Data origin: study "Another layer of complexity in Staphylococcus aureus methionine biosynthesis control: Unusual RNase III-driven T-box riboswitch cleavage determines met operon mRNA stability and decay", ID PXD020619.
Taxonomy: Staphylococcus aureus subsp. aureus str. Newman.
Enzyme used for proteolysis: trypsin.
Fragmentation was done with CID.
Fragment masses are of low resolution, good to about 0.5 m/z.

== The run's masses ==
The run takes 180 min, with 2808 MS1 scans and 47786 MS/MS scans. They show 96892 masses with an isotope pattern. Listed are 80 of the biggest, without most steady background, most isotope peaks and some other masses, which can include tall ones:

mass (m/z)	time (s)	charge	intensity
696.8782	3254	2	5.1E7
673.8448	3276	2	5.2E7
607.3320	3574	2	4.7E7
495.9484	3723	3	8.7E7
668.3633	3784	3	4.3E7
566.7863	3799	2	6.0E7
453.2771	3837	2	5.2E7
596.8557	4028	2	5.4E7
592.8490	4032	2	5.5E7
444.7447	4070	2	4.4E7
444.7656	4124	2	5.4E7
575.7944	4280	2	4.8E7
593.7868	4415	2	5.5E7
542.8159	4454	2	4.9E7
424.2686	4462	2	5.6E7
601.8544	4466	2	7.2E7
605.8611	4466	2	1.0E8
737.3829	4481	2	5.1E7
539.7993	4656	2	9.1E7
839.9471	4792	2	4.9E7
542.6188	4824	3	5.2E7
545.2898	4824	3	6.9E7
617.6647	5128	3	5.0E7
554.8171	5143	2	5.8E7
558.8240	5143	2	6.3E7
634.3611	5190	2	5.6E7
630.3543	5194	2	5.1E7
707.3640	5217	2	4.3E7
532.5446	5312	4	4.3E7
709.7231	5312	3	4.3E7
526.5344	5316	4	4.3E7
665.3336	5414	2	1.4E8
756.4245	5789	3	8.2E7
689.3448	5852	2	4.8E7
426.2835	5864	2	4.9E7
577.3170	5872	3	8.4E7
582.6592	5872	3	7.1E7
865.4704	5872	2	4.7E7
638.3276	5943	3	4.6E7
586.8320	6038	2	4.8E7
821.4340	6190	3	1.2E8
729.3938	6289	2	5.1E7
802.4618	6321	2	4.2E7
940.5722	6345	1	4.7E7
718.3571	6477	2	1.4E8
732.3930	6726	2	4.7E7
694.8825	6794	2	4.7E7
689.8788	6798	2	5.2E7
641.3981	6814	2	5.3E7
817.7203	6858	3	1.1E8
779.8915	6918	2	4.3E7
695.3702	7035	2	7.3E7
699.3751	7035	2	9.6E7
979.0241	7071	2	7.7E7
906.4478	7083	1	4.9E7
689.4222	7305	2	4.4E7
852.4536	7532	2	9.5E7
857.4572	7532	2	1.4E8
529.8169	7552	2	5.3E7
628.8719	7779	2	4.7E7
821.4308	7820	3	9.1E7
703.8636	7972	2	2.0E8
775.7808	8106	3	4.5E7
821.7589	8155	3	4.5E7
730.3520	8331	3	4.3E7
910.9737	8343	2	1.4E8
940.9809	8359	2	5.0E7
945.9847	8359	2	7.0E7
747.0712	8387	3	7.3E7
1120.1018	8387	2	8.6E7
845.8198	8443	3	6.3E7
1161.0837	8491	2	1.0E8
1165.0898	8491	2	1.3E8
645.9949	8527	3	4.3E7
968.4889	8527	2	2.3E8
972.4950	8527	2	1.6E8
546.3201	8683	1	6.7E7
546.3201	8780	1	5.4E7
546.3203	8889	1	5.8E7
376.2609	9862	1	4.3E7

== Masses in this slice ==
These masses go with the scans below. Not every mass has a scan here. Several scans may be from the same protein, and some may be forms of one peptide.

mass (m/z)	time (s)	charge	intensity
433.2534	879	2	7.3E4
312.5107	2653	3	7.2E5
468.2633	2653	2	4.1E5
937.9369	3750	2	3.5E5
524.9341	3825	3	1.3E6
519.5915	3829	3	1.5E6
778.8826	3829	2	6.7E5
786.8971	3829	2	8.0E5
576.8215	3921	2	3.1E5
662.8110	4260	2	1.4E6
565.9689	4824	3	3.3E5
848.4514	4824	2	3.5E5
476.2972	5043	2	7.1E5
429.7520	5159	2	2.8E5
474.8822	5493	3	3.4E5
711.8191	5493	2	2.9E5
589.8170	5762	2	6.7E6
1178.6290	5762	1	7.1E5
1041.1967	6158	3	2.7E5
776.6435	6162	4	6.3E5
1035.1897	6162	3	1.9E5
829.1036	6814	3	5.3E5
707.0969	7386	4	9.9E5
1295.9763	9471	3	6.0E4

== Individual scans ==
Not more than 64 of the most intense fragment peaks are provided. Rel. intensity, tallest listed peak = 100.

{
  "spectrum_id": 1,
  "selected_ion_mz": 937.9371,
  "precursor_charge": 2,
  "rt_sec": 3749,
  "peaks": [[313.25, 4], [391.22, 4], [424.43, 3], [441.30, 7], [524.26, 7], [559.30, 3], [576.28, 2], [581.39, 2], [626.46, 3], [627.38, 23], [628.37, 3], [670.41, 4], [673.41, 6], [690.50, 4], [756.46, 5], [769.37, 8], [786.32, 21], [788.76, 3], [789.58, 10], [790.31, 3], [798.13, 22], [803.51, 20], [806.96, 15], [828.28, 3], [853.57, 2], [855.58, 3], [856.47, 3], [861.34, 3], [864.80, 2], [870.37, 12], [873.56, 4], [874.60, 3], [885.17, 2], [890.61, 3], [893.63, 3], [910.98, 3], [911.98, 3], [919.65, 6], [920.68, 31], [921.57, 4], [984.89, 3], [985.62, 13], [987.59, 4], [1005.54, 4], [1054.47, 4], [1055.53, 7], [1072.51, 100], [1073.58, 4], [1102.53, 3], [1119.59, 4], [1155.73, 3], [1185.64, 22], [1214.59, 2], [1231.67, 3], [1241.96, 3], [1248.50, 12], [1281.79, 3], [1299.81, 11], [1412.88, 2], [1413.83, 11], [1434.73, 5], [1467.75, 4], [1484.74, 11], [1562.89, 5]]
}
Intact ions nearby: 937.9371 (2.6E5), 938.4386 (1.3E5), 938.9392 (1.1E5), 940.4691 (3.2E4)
Annotation:
313.25 → y2 +QR[+10.0083]
441.30 → y3 +Q
627.38 → y4 +W
756.46 → y5 +E
870.37 → y6 +N
985.62 → y7 +D
1072.51 → y8 +S
1185.64 → y9 +I
1299.81 → y10 +N
1413.83 → y11 +N
1484.74 → y12 +A
806.96 → y13++ +Q
856.47 → y14++ +V
391.22 → b3 +YVQ
576.28 → b5 +AN
690.50 → b6 +N
803.51 → b7 +I
890.61 → b8 +S
1005.54 → b9 +D
1119.59 → b10 +N
1248.50 → b11 +E
1434.73 → b12 +W
1562.89 → b13 +Q
1054.47 → y8-H2O
1055.53 → y8-NH3
1467.75 → y12-NH3
798.13 → y13-H2O++
559.30 → b5-NH3
673.41 → b6-NH3
786.32 → b7-NH3
873.56 → b8-NH3
987.59 → b9-H2O
1102.53 → b10-NH3
1231.67 → b11-NH3
628.37 → y4 isotope
874.60 → b8-NH3 isotope
1073.58 → y8 isotope
Hits:
- YVQANNISDNEWQQR[+10.0083] | 99%
From: tRNA uridine(34) hydroxylase (trhO, A6QKH7)

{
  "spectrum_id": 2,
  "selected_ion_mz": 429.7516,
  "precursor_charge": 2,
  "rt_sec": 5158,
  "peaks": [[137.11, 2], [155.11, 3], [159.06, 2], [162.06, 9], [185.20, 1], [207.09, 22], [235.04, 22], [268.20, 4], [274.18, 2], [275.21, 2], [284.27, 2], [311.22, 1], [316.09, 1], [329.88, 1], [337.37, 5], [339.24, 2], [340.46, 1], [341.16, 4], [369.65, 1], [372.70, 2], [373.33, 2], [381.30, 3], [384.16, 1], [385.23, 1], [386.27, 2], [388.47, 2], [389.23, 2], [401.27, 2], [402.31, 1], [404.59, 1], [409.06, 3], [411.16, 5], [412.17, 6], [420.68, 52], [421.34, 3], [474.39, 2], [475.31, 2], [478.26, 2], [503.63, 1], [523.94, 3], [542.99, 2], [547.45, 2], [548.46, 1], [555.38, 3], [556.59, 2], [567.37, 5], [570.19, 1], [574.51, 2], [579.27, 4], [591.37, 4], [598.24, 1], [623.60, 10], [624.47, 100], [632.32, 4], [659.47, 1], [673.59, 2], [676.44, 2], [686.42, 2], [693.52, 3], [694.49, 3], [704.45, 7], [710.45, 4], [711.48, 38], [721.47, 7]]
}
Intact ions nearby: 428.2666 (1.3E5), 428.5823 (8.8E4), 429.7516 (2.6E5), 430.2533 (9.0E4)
Annotation:
155.11 → y1 +K[+8.0142]
268.20 → y2 +L
381.30 → y3 +L
567.37 → y4 +W
624.47 → y5 +G
711.48 → y6 +S
235.04 → b2 +FS
478.26 → b4 +GW
591.37 → b5 +L
704.45 → b6 +L
693.52 → y6-H2O
686.42 → b6-H2O
207.09 → a2
676.44 → a6
420.68 → prec-H2O++
Hits:
- FSGWLLK[+8.0142] | 99%
From: tRNA uridine(34) hydroxylase (trhO, A6QKH7)

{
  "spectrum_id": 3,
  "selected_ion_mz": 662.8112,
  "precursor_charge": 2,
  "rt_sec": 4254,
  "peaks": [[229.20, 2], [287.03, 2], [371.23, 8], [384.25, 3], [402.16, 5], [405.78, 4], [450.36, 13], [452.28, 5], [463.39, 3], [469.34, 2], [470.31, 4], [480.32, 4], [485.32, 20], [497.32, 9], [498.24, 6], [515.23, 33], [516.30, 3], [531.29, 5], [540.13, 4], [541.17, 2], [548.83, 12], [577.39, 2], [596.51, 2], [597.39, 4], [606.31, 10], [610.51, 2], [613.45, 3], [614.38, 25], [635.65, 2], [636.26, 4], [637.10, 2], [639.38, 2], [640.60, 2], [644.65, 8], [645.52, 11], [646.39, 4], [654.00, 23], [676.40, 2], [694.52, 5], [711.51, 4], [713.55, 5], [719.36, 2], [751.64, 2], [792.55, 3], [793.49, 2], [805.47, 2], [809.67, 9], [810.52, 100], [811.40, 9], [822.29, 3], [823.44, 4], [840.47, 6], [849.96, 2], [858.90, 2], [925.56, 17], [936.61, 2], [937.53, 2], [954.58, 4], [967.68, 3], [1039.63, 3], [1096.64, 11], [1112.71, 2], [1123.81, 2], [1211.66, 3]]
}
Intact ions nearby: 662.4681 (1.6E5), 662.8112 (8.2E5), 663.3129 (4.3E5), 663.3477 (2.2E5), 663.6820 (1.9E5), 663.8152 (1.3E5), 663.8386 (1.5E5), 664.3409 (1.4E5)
Annotation:
371.23 → y2 +WR[+10.0083]
485.32 → y3 +N
614.38 → y4 +E
713.55 → y5 +V
810.52 → y6 +P
405.78 → y6++
925.56 → y7 +D
463.39 → y7++
1039.63 → y8 +N
1096.64 → y9 +G
548.83 → y9++
1211.66 → y10 +D
606.31 → y10++
229.20 → b2 +ID
515.23 → b5 +GND
711.51 → b7 +PV
840.47 → b8 +E
954.58 → b9 +N
792.55 → y6-H2O
497.32 → b5-H2O
694.52 → b7-NH3
823.44 → b8-NH3
654.00 → prec-H2O++
516.30 → b5 isotope
811.40 → y6 isotope
Hits:
- IDGNDPVENWR[+10.0083] | 99%
From: Aminopeptidase PepS (pepS, A0A0H3K9D2)

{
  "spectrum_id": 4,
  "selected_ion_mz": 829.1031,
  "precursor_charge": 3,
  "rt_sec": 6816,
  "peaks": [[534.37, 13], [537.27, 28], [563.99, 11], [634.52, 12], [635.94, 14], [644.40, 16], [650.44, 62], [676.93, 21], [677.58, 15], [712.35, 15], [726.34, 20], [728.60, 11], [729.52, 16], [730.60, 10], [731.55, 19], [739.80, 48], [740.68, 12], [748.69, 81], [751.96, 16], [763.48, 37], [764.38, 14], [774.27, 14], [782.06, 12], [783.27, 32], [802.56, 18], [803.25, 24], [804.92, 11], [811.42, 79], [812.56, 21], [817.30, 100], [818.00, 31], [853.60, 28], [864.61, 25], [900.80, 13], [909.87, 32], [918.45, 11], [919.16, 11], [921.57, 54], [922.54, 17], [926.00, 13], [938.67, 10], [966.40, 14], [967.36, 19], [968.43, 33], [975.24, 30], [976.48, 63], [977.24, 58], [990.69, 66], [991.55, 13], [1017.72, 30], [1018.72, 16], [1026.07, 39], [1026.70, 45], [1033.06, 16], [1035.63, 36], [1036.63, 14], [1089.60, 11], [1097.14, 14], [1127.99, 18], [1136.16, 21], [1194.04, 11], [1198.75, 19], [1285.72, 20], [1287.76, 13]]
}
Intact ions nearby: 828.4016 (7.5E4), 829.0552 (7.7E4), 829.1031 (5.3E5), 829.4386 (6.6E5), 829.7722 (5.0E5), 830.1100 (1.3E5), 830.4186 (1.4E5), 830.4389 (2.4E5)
Annotation:
537.27 → y4
650.44 → y5 +I
763.48 → y6 +I
864.61 → y7 +T
921.57 → y8 +G
1035.63 → y9 +N
1198.75 → y10 +Y
1285.72 → y11 +S
748.69 → y13++ +PL
804.92 → y14++ +L
926.00 → y16++ +NK
976.48 → y17++ +T
1026.07 → y18++ +V
1136.16 → y20++ +GY
1194.04 → y21++ +D
534.37 → b5
990.69 → b9
1287.76 → b12 +PLS
644.40 → b12++
783.27 → b14++ +YN
811.42 → b15++ +G
975.24 → b18++ +TII
802.56 → b15-H2O++
764.38 → y6 isotope
922.54 → y8 isotope
991.55 → b9 isotope
1036.63 → y9 isotope
Hits:
- VDGYVTNKLPLSYNGTIIDQFK | 99%
From: Aminopeptidase PepS (pepS, A0A0H3K9D2)

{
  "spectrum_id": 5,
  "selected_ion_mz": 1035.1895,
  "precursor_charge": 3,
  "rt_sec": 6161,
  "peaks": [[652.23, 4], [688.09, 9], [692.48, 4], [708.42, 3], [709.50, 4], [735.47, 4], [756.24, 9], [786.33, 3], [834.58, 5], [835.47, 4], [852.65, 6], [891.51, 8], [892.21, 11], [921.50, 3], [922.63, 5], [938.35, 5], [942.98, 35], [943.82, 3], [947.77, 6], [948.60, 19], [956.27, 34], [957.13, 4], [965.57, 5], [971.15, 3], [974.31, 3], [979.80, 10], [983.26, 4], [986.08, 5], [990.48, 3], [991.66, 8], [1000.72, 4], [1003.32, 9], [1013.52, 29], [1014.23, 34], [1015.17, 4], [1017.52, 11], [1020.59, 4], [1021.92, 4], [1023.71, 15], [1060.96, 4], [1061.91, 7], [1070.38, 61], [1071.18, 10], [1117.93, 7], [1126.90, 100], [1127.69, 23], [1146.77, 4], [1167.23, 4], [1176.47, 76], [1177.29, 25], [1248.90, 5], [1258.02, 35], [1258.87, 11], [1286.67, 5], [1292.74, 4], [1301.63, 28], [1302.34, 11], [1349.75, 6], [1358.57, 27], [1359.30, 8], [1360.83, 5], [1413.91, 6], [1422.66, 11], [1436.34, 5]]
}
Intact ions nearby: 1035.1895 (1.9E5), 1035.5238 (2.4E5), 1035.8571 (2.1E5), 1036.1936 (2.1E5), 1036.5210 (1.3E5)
Annotation:
1146.77 → y11
756.24 → y14++ +HAR
891.51 → y17++ +TGI
956.27 → y18++ +E
1013.52 → y19++ +D
1070.38 → y20++ +I
1126.90 → y21++ +I
1176.47 → y22++ +V
1258.02 → y23++ +Y
1301.63 → y24++ +S
1358.57 → y25++ +N
1422.66 → y26++ +Q
965.57 → b8
979.80 → b17++
948.60 → y26+++ or b8-NH3
Hits:
- MEQNSYVIIDETGIHARPATMLVQTASK | 99%
From: Phosphocarrier protein HPr (ptsH, P0A0E3)

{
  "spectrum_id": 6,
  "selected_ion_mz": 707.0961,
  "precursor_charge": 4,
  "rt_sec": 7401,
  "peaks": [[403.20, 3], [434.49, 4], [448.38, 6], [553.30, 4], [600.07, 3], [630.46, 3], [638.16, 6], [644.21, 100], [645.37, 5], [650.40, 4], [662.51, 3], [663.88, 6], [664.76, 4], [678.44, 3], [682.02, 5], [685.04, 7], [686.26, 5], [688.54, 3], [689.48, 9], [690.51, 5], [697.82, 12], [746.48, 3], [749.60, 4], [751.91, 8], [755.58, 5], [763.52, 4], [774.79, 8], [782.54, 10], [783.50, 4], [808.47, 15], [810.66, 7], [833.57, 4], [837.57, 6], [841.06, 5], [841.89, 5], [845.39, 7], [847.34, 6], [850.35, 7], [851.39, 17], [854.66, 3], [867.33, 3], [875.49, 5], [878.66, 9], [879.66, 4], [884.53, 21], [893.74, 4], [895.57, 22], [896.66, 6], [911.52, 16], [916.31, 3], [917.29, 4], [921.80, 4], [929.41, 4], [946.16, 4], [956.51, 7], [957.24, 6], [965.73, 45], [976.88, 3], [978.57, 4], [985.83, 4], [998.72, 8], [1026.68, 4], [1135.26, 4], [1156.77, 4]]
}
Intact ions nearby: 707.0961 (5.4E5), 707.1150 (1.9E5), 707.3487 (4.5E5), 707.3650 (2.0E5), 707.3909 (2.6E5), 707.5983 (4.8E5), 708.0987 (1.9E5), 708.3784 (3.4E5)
Annotation:
911.52 → y8
751.91 → y13++
851.39 → y22+++
884.53 → y23+++ +V
403.20 → b4
746.48 → b7 +TLE
878.66 → y23-H2O+++
808.47 → y14++ or y21+++
Hits:
- SSVETLELTHLIVEEAYHC[+57.0215]GASDVR[+10.0083] | 70%
From: Aminopeptidase PepS (pepS, A0A0H3K9D2), if the peptide is right

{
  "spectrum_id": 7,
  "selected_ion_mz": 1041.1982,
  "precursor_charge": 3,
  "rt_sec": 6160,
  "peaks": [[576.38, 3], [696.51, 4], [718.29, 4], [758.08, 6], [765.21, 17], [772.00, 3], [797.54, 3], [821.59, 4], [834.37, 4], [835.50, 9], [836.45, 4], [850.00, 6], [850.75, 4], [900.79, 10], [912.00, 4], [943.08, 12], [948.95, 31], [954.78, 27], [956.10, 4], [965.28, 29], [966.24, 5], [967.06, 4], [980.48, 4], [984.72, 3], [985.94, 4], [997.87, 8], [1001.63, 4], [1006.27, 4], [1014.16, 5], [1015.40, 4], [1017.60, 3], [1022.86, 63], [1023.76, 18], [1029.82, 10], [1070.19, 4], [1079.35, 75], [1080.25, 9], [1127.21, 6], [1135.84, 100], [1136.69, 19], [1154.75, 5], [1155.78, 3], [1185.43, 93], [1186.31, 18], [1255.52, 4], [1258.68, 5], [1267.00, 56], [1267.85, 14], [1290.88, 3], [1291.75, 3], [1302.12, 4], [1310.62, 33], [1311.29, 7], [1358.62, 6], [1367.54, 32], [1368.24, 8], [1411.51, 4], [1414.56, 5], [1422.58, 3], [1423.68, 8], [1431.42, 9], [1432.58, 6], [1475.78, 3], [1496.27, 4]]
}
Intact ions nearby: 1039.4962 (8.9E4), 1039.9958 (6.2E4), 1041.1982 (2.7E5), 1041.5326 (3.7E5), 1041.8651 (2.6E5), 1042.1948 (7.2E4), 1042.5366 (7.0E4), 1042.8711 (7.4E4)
Compared with scan 5, this peptide measures about 18.03 Da heavier. Moved by the same mass, divided by the ion's charge: scan 5's y14++ to 765.21, y17++ to 900.79, y19++ to 1022.86, y20++ to 1079.35, y21++ to 1135.84.
Annotation:
1154.75 → y11
765.21 → y14++ +HAR[+10.0083]
821.59 → y15++ +I
850.00 → y16++ +G
900.79 → y17++ +T
1022.86 → y19++ +DE
1079.35 → y20++ +I
1135.84 → y21++ +I
1185.43 → y22++ +V
1267.00 → y23++ +Y
1310.62 → y24++ +S
1367.54 → y25++ +N
1431.42 → y26++ +Q
954.78 → y26+++
997.87 → y27+++ +E
1423.68 → b12
797.54 → b14++ +GI
984.72 → b17++ +HAR[+10.0083]
1290.88 → b23++
834.37 → b7-H2O
965.28 → y18++ or b8
1155.78 → y11 isotope
Hits:
- MEQNSYVIIDETGIHAR[+10.0083]PATMLVQTASK[+8.0142] | 99%
From: Phosphocarrier protein HPr (ptsH, P0A0E3)

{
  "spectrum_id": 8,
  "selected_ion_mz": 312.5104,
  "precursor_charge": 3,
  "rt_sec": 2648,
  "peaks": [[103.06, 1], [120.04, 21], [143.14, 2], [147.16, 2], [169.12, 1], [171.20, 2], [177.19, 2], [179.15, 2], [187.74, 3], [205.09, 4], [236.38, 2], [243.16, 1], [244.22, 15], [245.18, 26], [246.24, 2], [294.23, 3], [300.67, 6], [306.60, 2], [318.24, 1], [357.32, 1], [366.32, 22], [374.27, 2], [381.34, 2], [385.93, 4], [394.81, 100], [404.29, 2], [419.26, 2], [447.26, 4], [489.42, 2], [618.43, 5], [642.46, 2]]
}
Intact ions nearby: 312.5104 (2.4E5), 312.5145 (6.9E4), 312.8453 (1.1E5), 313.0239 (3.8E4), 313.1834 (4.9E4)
Annotation:
187.74 → y3++ +KVK
489.42 → y4 +D
245.18 → y4++
618.43 → y5 +E
366.32 → y6++ +L
394.81 → y7++ +G
205.09 → b2 +FG
318.24 → b3 +L
447.26 → b4 +E
236.38 → y4-H2O++
300.67 → y5-H2O++
385.93 → y7-H2O++
177.19 → a2
120.04 → imm F
Hits:
- FGLEDKVK | 99%
From: 5-methyltetrahydrofolate-homocysteine methyltransferase (metH, A0A0H3KAS5)

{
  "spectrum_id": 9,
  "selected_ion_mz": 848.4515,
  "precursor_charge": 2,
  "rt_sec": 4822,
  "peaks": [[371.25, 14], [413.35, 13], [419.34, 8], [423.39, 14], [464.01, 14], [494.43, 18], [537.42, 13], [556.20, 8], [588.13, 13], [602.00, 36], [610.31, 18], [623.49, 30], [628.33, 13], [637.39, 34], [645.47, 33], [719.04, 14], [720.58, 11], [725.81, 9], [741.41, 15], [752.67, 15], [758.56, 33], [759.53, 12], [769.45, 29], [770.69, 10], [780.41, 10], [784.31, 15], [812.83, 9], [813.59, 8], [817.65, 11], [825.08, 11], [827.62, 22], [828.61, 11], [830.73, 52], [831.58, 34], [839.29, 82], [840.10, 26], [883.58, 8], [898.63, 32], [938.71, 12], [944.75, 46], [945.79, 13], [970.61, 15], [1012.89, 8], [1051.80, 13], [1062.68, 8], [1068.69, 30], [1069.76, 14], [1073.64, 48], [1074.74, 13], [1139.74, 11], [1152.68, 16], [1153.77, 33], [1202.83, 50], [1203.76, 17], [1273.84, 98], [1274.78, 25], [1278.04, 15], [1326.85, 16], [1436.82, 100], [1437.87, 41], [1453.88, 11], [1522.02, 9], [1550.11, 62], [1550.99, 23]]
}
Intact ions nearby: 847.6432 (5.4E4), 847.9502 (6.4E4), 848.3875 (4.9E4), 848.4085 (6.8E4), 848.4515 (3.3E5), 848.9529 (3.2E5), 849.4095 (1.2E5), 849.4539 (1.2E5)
Annotation:
423.39 → y3 +YIK
494.43 → y4 +A
623.49 → y5 +E
938.71 → y8 +SVE
1051.80 → y9 +L
419.34 → b3 +RVY
645.47 → b5 +PE
758.56 → b6 +L
944.75 → b8 +SV
1073.64 → b9 +E
537.42 → b9++
1202.83 → b10 +E
602.00 → b10++
1273.84 → b11 +A
637.39 → b11++
1436.82 → b12 +Y
719.04 → b12++
827.62 → b7-H2O
839.29 → prec-H2O++
759.53 → b6 isotope
828.61 → b7-H2O isotope
945.79 → b8 isotope
1074.74 → b9 isotope
1203.76 → b10 isotope
1274.78 → b11 isotope
1437.87 → b12 isotope
Hits:
- RVYPELSVEEAYIK | 99%
From: Aminopeptidase PepS (pepS, A0A0H3K9D2)

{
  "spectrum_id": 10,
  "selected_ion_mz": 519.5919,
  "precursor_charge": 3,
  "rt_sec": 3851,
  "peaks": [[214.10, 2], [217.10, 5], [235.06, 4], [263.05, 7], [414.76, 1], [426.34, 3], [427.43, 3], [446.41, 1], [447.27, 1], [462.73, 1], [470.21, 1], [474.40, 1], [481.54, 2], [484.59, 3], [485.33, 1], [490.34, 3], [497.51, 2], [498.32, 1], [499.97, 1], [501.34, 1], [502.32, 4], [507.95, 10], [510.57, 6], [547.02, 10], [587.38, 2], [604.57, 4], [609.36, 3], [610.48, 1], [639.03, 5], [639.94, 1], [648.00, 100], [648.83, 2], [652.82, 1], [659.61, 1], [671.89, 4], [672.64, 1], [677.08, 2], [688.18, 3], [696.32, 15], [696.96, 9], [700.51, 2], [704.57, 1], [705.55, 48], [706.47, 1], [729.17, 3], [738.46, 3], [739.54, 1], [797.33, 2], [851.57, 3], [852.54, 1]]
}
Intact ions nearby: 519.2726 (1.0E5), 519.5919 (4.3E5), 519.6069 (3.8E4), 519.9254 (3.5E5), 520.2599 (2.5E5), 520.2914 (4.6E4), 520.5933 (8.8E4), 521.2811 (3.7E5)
Annotation:
609.36 → y5
738.46 → y6 +E
851.57 → y7 +L
490.34 → y8++ +Q
547.02 → y9++ +I
648.00 → y11++ +SD
705.55 → y12++ +D
263.05 → b2 +FD
696.32 → y12-H2O++
235.06 → a2
610.48 → y5 isotope
739.54 → y6 isotope
852.54 → y7 isotope
Hits:
- FDSDIQLEYNGKK | 99%
From: Phosphocarrier protein HPr (ptsH, P0A0E3)

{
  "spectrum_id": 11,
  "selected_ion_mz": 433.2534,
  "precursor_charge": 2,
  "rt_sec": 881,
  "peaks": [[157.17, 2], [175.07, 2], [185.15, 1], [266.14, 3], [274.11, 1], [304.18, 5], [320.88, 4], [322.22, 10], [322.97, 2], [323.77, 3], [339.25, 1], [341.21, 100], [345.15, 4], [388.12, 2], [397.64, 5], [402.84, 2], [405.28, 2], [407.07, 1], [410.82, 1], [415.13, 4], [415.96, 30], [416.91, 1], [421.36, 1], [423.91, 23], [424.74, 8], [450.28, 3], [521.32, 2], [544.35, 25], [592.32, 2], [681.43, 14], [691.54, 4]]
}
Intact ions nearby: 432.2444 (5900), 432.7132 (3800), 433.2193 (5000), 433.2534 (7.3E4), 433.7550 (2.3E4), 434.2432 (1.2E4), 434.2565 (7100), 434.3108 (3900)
Annotation:
345.15 → y3 +AVR
544.35 → y5 +QA
681.43 → y6 +H
341.21 → y6++
322.22 → b3 +AIH
450.28 → b4 +Q
521.32 → b5 +A
592.32 → b6 +A
691.54 → b7 +V
304.18 → b3-H2O
Hits:
- AIHQAAVR | 99%
From: 5-methyltetrahydrofolate-homocysteine methyltransferase (metH, A0A0H3KAS5)

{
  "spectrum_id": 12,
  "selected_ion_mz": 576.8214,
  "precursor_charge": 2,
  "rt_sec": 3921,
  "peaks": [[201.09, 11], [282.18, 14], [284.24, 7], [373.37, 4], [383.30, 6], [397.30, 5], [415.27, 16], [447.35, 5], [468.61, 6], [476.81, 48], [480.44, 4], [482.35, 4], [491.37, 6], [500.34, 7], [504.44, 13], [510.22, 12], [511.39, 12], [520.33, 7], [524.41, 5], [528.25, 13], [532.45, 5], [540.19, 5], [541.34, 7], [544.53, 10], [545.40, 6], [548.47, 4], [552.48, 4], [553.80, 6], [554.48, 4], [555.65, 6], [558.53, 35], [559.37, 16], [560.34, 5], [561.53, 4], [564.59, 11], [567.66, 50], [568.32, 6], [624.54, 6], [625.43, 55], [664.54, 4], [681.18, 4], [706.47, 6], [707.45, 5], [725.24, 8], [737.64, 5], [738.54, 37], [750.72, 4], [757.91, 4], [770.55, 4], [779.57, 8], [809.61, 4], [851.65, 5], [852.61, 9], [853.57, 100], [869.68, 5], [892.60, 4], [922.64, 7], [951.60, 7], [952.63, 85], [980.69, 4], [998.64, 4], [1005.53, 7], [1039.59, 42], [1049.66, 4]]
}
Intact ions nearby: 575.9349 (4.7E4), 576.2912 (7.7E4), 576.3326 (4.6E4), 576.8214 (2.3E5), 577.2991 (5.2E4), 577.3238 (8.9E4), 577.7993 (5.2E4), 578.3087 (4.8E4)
Annotation:
284.24 → y2 +EK[+8.0142]
383.30 → y3 +V
511.39 → y4 +Q
625.43 → y5 +N
738.54 → y6 +I
853.57 → y7 +D
952.63 → y8 +V
476.81 → y8++
1039.59 → y9 +S
520.33 → y9++
201.09 → b2 +IS
415.27 → b4 +VD
528.25 → b5 +I
770.55 → b7 +NQ
869.68 → b8 +V
998.64 → b9 +E
282.18 → b3-H2O
397.30 → b4-H2O
510.22 → b5-H2O
852.61 → b8-NH3
567.66 → prec-H2O++
Hits:
- ISVDINQVEK[+8.0142] | 99%
From: tRNA uridine(34) hydroxylase (trhO, A6QKH7)

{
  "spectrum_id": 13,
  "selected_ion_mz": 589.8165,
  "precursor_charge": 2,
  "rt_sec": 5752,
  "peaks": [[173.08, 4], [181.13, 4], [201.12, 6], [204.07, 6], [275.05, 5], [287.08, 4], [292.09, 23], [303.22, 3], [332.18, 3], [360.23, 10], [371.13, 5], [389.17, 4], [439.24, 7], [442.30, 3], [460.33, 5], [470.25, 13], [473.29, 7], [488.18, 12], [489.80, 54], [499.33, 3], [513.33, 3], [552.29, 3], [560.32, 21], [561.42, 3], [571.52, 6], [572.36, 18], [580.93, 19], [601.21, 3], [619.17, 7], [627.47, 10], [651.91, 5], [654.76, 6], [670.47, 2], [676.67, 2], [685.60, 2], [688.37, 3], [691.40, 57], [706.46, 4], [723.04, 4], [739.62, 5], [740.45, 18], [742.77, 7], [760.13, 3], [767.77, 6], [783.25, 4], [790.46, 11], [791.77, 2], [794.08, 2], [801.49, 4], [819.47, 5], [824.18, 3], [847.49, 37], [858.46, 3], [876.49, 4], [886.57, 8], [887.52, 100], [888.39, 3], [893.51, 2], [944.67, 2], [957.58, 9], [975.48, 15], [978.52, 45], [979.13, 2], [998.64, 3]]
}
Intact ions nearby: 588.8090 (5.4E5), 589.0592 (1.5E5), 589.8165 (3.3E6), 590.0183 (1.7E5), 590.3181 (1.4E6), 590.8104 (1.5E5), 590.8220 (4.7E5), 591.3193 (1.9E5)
Annotation:
204.07 → y2 +GK
303.22 → y3 +V
360.23 → y4 +G
473.29 → y5 +L
560.32 → y6 +S
691.40 → y7 +M
790.46 → y8 +V
847.49 → y9 +G
978.52 → y10 +M
489.80 → y10++
201.12 → b2 +SI
332.18 → b3 +M
389.17 → b4 +G
488.18 → b5 +V
706.46 → b7 +MS
819.47 → b8 +L
876.49 → b9 +G
975.48 → b10 +V
371.13 → b4-H2O
470.25 → b5-H2O
601.21 → b6-H2O
688.37 → b7-H2O
858.46 → b9-H2O
957.58 → b10-H2O
173.08 → a2
460.33 → a5
580.93 → prec-H2O++
561.42 → y6 isotope
Hits:
- SIMGVMSLGVGK | 99%
From: Phosphocarrier protein HPr (ptsH, P0A0E3)

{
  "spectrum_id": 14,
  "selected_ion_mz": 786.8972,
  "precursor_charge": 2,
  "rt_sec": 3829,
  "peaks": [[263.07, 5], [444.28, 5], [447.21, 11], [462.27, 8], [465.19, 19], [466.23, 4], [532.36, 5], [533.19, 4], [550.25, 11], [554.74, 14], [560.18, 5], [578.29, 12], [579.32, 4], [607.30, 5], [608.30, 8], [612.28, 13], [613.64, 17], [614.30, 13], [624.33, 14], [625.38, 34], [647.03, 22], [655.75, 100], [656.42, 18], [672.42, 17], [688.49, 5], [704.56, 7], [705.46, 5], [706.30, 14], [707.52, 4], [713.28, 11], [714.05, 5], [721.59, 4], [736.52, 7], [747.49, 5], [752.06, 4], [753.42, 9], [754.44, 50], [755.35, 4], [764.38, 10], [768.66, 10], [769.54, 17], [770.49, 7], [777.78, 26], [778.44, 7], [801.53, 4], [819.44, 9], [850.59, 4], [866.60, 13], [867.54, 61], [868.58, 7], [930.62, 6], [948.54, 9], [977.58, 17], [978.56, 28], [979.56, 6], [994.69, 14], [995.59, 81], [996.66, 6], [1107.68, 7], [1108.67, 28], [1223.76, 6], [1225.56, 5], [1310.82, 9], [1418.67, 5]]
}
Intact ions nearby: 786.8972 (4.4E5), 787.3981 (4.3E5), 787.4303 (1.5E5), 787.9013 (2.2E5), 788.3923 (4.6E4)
Compared with scan 10, the neutral mass is about 16.03 Da heavier. The peaks in common include that scan's b2. Shifted by that mass, divided by the ion's charge: scan 10's y5 to 625.38, y6 to 754.44, y7 to 867.54, y9++ to 554.74, y11++ to 655.75.
Annotation:
462.27 → y4
625.38 → y5 +Y
754.44 → y6 +E
867.54 → y7 +L
995.59 → y8 +Q
1108.67 → y9 +I
554.74 → y9++
1223.76 → y10 +D
612.28 → y10++
1310.82 → y11 +S
655.75 → y11++
713.28 → y12++ +D
263.07 → b2 +FD
465.19 → b4 +SD
578.29 → b5 +I
706.30 → b6 +Q
819.44 → b7 +L
948.54 → b8 +E
1225.56 → b10 +YN
1418.67 → b12 +GK[+8.0142]
444.28 → y4-H2O
607.30 → y5-H2O
608.30 → y5-NH3
736.52 → y6-H2O
850.59 → y7-NH3
977.58 → y8-H2O
978.56 → y8-NH3
647.03 → y11-H2O++
447.21 → b4-H2O
560.18 → b5-H2O
801.53 → b7-H2O
550.25 → a5
777.78 → prec-H2O++
466.23 → b4 isotope
579.32 → b5 isotope
755.35 → y6 isotope
868.58 → y7 isotope
979.56 → y8-NH3 isotope
996.66 → y8 isotope
Hits:
- FDSDIQLEYNGK[+8.0142]K[+8.0142] | 99%
From: Phosphocarrier protein HPr (ptsH, P0A0E3)

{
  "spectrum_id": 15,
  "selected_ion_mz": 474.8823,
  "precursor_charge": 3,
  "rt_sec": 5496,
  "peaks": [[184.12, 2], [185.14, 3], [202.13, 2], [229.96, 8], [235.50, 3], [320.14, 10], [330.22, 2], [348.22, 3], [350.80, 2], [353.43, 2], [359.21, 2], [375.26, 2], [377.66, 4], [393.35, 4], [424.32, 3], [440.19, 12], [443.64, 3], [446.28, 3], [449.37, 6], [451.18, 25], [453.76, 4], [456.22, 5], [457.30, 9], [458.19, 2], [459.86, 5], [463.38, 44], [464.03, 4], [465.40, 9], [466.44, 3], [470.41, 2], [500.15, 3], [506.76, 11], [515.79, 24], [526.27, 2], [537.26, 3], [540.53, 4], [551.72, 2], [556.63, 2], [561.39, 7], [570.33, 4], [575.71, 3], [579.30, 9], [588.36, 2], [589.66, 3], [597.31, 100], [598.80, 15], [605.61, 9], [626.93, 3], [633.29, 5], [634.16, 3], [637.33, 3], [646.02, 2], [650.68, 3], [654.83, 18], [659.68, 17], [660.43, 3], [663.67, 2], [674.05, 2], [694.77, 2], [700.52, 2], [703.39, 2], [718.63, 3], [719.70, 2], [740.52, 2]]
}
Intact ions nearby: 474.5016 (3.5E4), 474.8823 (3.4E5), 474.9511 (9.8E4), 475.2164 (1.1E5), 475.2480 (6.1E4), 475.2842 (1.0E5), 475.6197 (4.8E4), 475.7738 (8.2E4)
Annotation:
185.14 → y1 +R[+10.0083]
526.27 → y4 +GHF
320.14 → y5++ +L
515.79 → y8++ +EFD
597.31 → y9++ +Y
654.83 → y10++ +D
229.96 → b2 +ND
506.76 → y8-H2O++
440.19 → b7-H2O++
451.18 → y7++ or y3-H2O
Hits:
- NDYEFDLGHFR[+10.0083] | 99%
From: tRNA uridine(34) hydroxylase (trhO, A6QKH7)

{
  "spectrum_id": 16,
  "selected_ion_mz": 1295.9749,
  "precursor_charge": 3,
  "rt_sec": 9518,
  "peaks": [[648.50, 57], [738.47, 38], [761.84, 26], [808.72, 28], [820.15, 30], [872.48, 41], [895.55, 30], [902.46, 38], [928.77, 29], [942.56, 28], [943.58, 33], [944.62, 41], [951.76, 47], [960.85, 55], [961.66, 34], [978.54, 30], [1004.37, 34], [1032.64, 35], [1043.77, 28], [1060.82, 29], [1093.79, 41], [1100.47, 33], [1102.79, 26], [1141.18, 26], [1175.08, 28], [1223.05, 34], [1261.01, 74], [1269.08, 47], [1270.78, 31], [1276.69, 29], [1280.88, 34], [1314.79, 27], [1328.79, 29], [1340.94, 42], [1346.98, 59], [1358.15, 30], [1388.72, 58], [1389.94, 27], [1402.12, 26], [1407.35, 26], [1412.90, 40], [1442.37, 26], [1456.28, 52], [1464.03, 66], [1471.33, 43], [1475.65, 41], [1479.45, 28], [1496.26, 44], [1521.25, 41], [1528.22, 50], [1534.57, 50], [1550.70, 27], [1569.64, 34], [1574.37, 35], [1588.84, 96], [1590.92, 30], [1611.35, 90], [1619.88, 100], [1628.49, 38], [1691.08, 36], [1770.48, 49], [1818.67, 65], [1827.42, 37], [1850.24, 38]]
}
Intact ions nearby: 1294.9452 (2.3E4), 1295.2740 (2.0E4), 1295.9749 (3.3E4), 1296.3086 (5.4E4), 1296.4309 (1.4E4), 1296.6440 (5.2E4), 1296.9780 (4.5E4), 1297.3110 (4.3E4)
Annotation:
648.50 → y6
761.84 → y7 +I
1346.98 → y13
1590.92 → y15 +DE
1850.24 → y18 +DGS
1456.28 → y28++
1004.37 → y29+++ +V
1534.57 → y30++ +G
1032.64 → b11
1588.84 → b16
1407.35 → b28++
1464.03 → b29++ +I
1619.88 → b32++ +QAI
1770.48 → b35++ +SDV
942.56 → y9-H2O
738.47 → b15++ or y14++
960.85 → y9 or y19++
1270.78 → y24++ or b25++
1328.79 → b14-H2O or y13-H2O
1475.65 → y14 or b15
Hits:
- SIMGVMSLGVGKDAEITIYADGSDESDAIQAISDVLSK | 90%
From: Phosphocarrier protein HPr (ptsH, P0A0E3)

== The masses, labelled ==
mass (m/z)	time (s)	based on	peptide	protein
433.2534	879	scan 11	AIHQAAVR	metH
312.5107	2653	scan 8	FGLEDKVK	metH
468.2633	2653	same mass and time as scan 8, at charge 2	FGLEDKVK	metH
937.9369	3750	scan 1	YVQANNISDNEWQQR[+10.0083]	trhO
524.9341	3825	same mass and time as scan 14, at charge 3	FDSDIQLEYNGK[+8.0142]K[+8.0142]	ptsH
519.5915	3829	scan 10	FDSDIQLEYNGKK	ptsH
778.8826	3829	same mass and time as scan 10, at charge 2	FDSDIQLEYNGKK	ptsH
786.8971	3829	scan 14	FDSDIQLEYNGK[+8.0142]K[+8.0142]	ptsH
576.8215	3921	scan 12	ISVDINQVEK[+8.0142]	trhO
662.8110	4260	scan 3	IDGNDPVENWR[+10.0083]	pepS
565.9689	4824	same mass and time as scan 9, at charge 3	RVYPELSVEEAYIK	pepS
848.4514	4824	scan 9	RVYPELSVEEAYIK	pepS
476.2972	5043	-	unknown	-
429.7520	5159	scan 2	FSGWLLK[+8.0142]	trhO
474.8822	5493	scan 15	NDYEFDLGHFR[+10.0083]	trhO
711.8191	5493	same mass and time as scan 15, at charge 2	NDYEFDLGHFR[+10.0083]	trhO
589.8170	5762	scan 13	SIMGVMSLGVGK	ptsH
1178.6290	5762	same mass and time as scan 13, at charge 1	SIMGVMSLGVGK	ptsH
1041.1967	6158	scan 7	MEQNSYVIIDETGIHAR[+10.0083]PATMLVQTASK[+8.0142]	ptsH
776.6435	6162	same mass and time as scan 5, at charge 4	MEQNSYVIIDETGIHARPATMLVQTASK	ptsH
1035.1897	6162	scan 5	MEQNSYVIIDETGIHARPATMLVQTASK	ptsH
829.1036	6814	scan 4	VDGYVTNKLPLSYNGTIIDQFK	pepS
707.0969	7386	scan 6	SSVETLELTHLIVEEAYHC[+57.0215]GASDVR[+10.0083] (uncertain)	pepS, if the peptide is right
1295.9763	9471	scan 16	SIMGVMSLGVGKDAEITIYADGSDESDAIQAISDVLSK	ptsH

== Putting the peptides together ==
- Scans 1, 2, 12 and 15: 4 peptides of tRNA uridine(34) hydroxylase (trhO, A6QKH7). These scans cover residues 134-144, 186-192, 230-239 and 293-307 of its 318 residues.
- Scans 3, 4 and 9: 3 peptides of Aminopeptidase PepS (pepS, A0A0H3K9D2). These scans cover residues 160-173, 184-194 and 266-287 of its 418 residues. Scan 6 may belong here too.
- Scans 5, 7, 10, 13, 14 and 16: 4 peptides of Phosphocarrier protein HPr (ptsH, P0A0E3). These scans cover residues 1-41 and 46-83 of its 88 residues.
- Scans 8 and 11: 2 peptides of 5-methyltetrahydrofolate-homocysteine methyltransferase (metH, A0A0H3KAS5). These scans cover residues 73-88 of its 613 residues.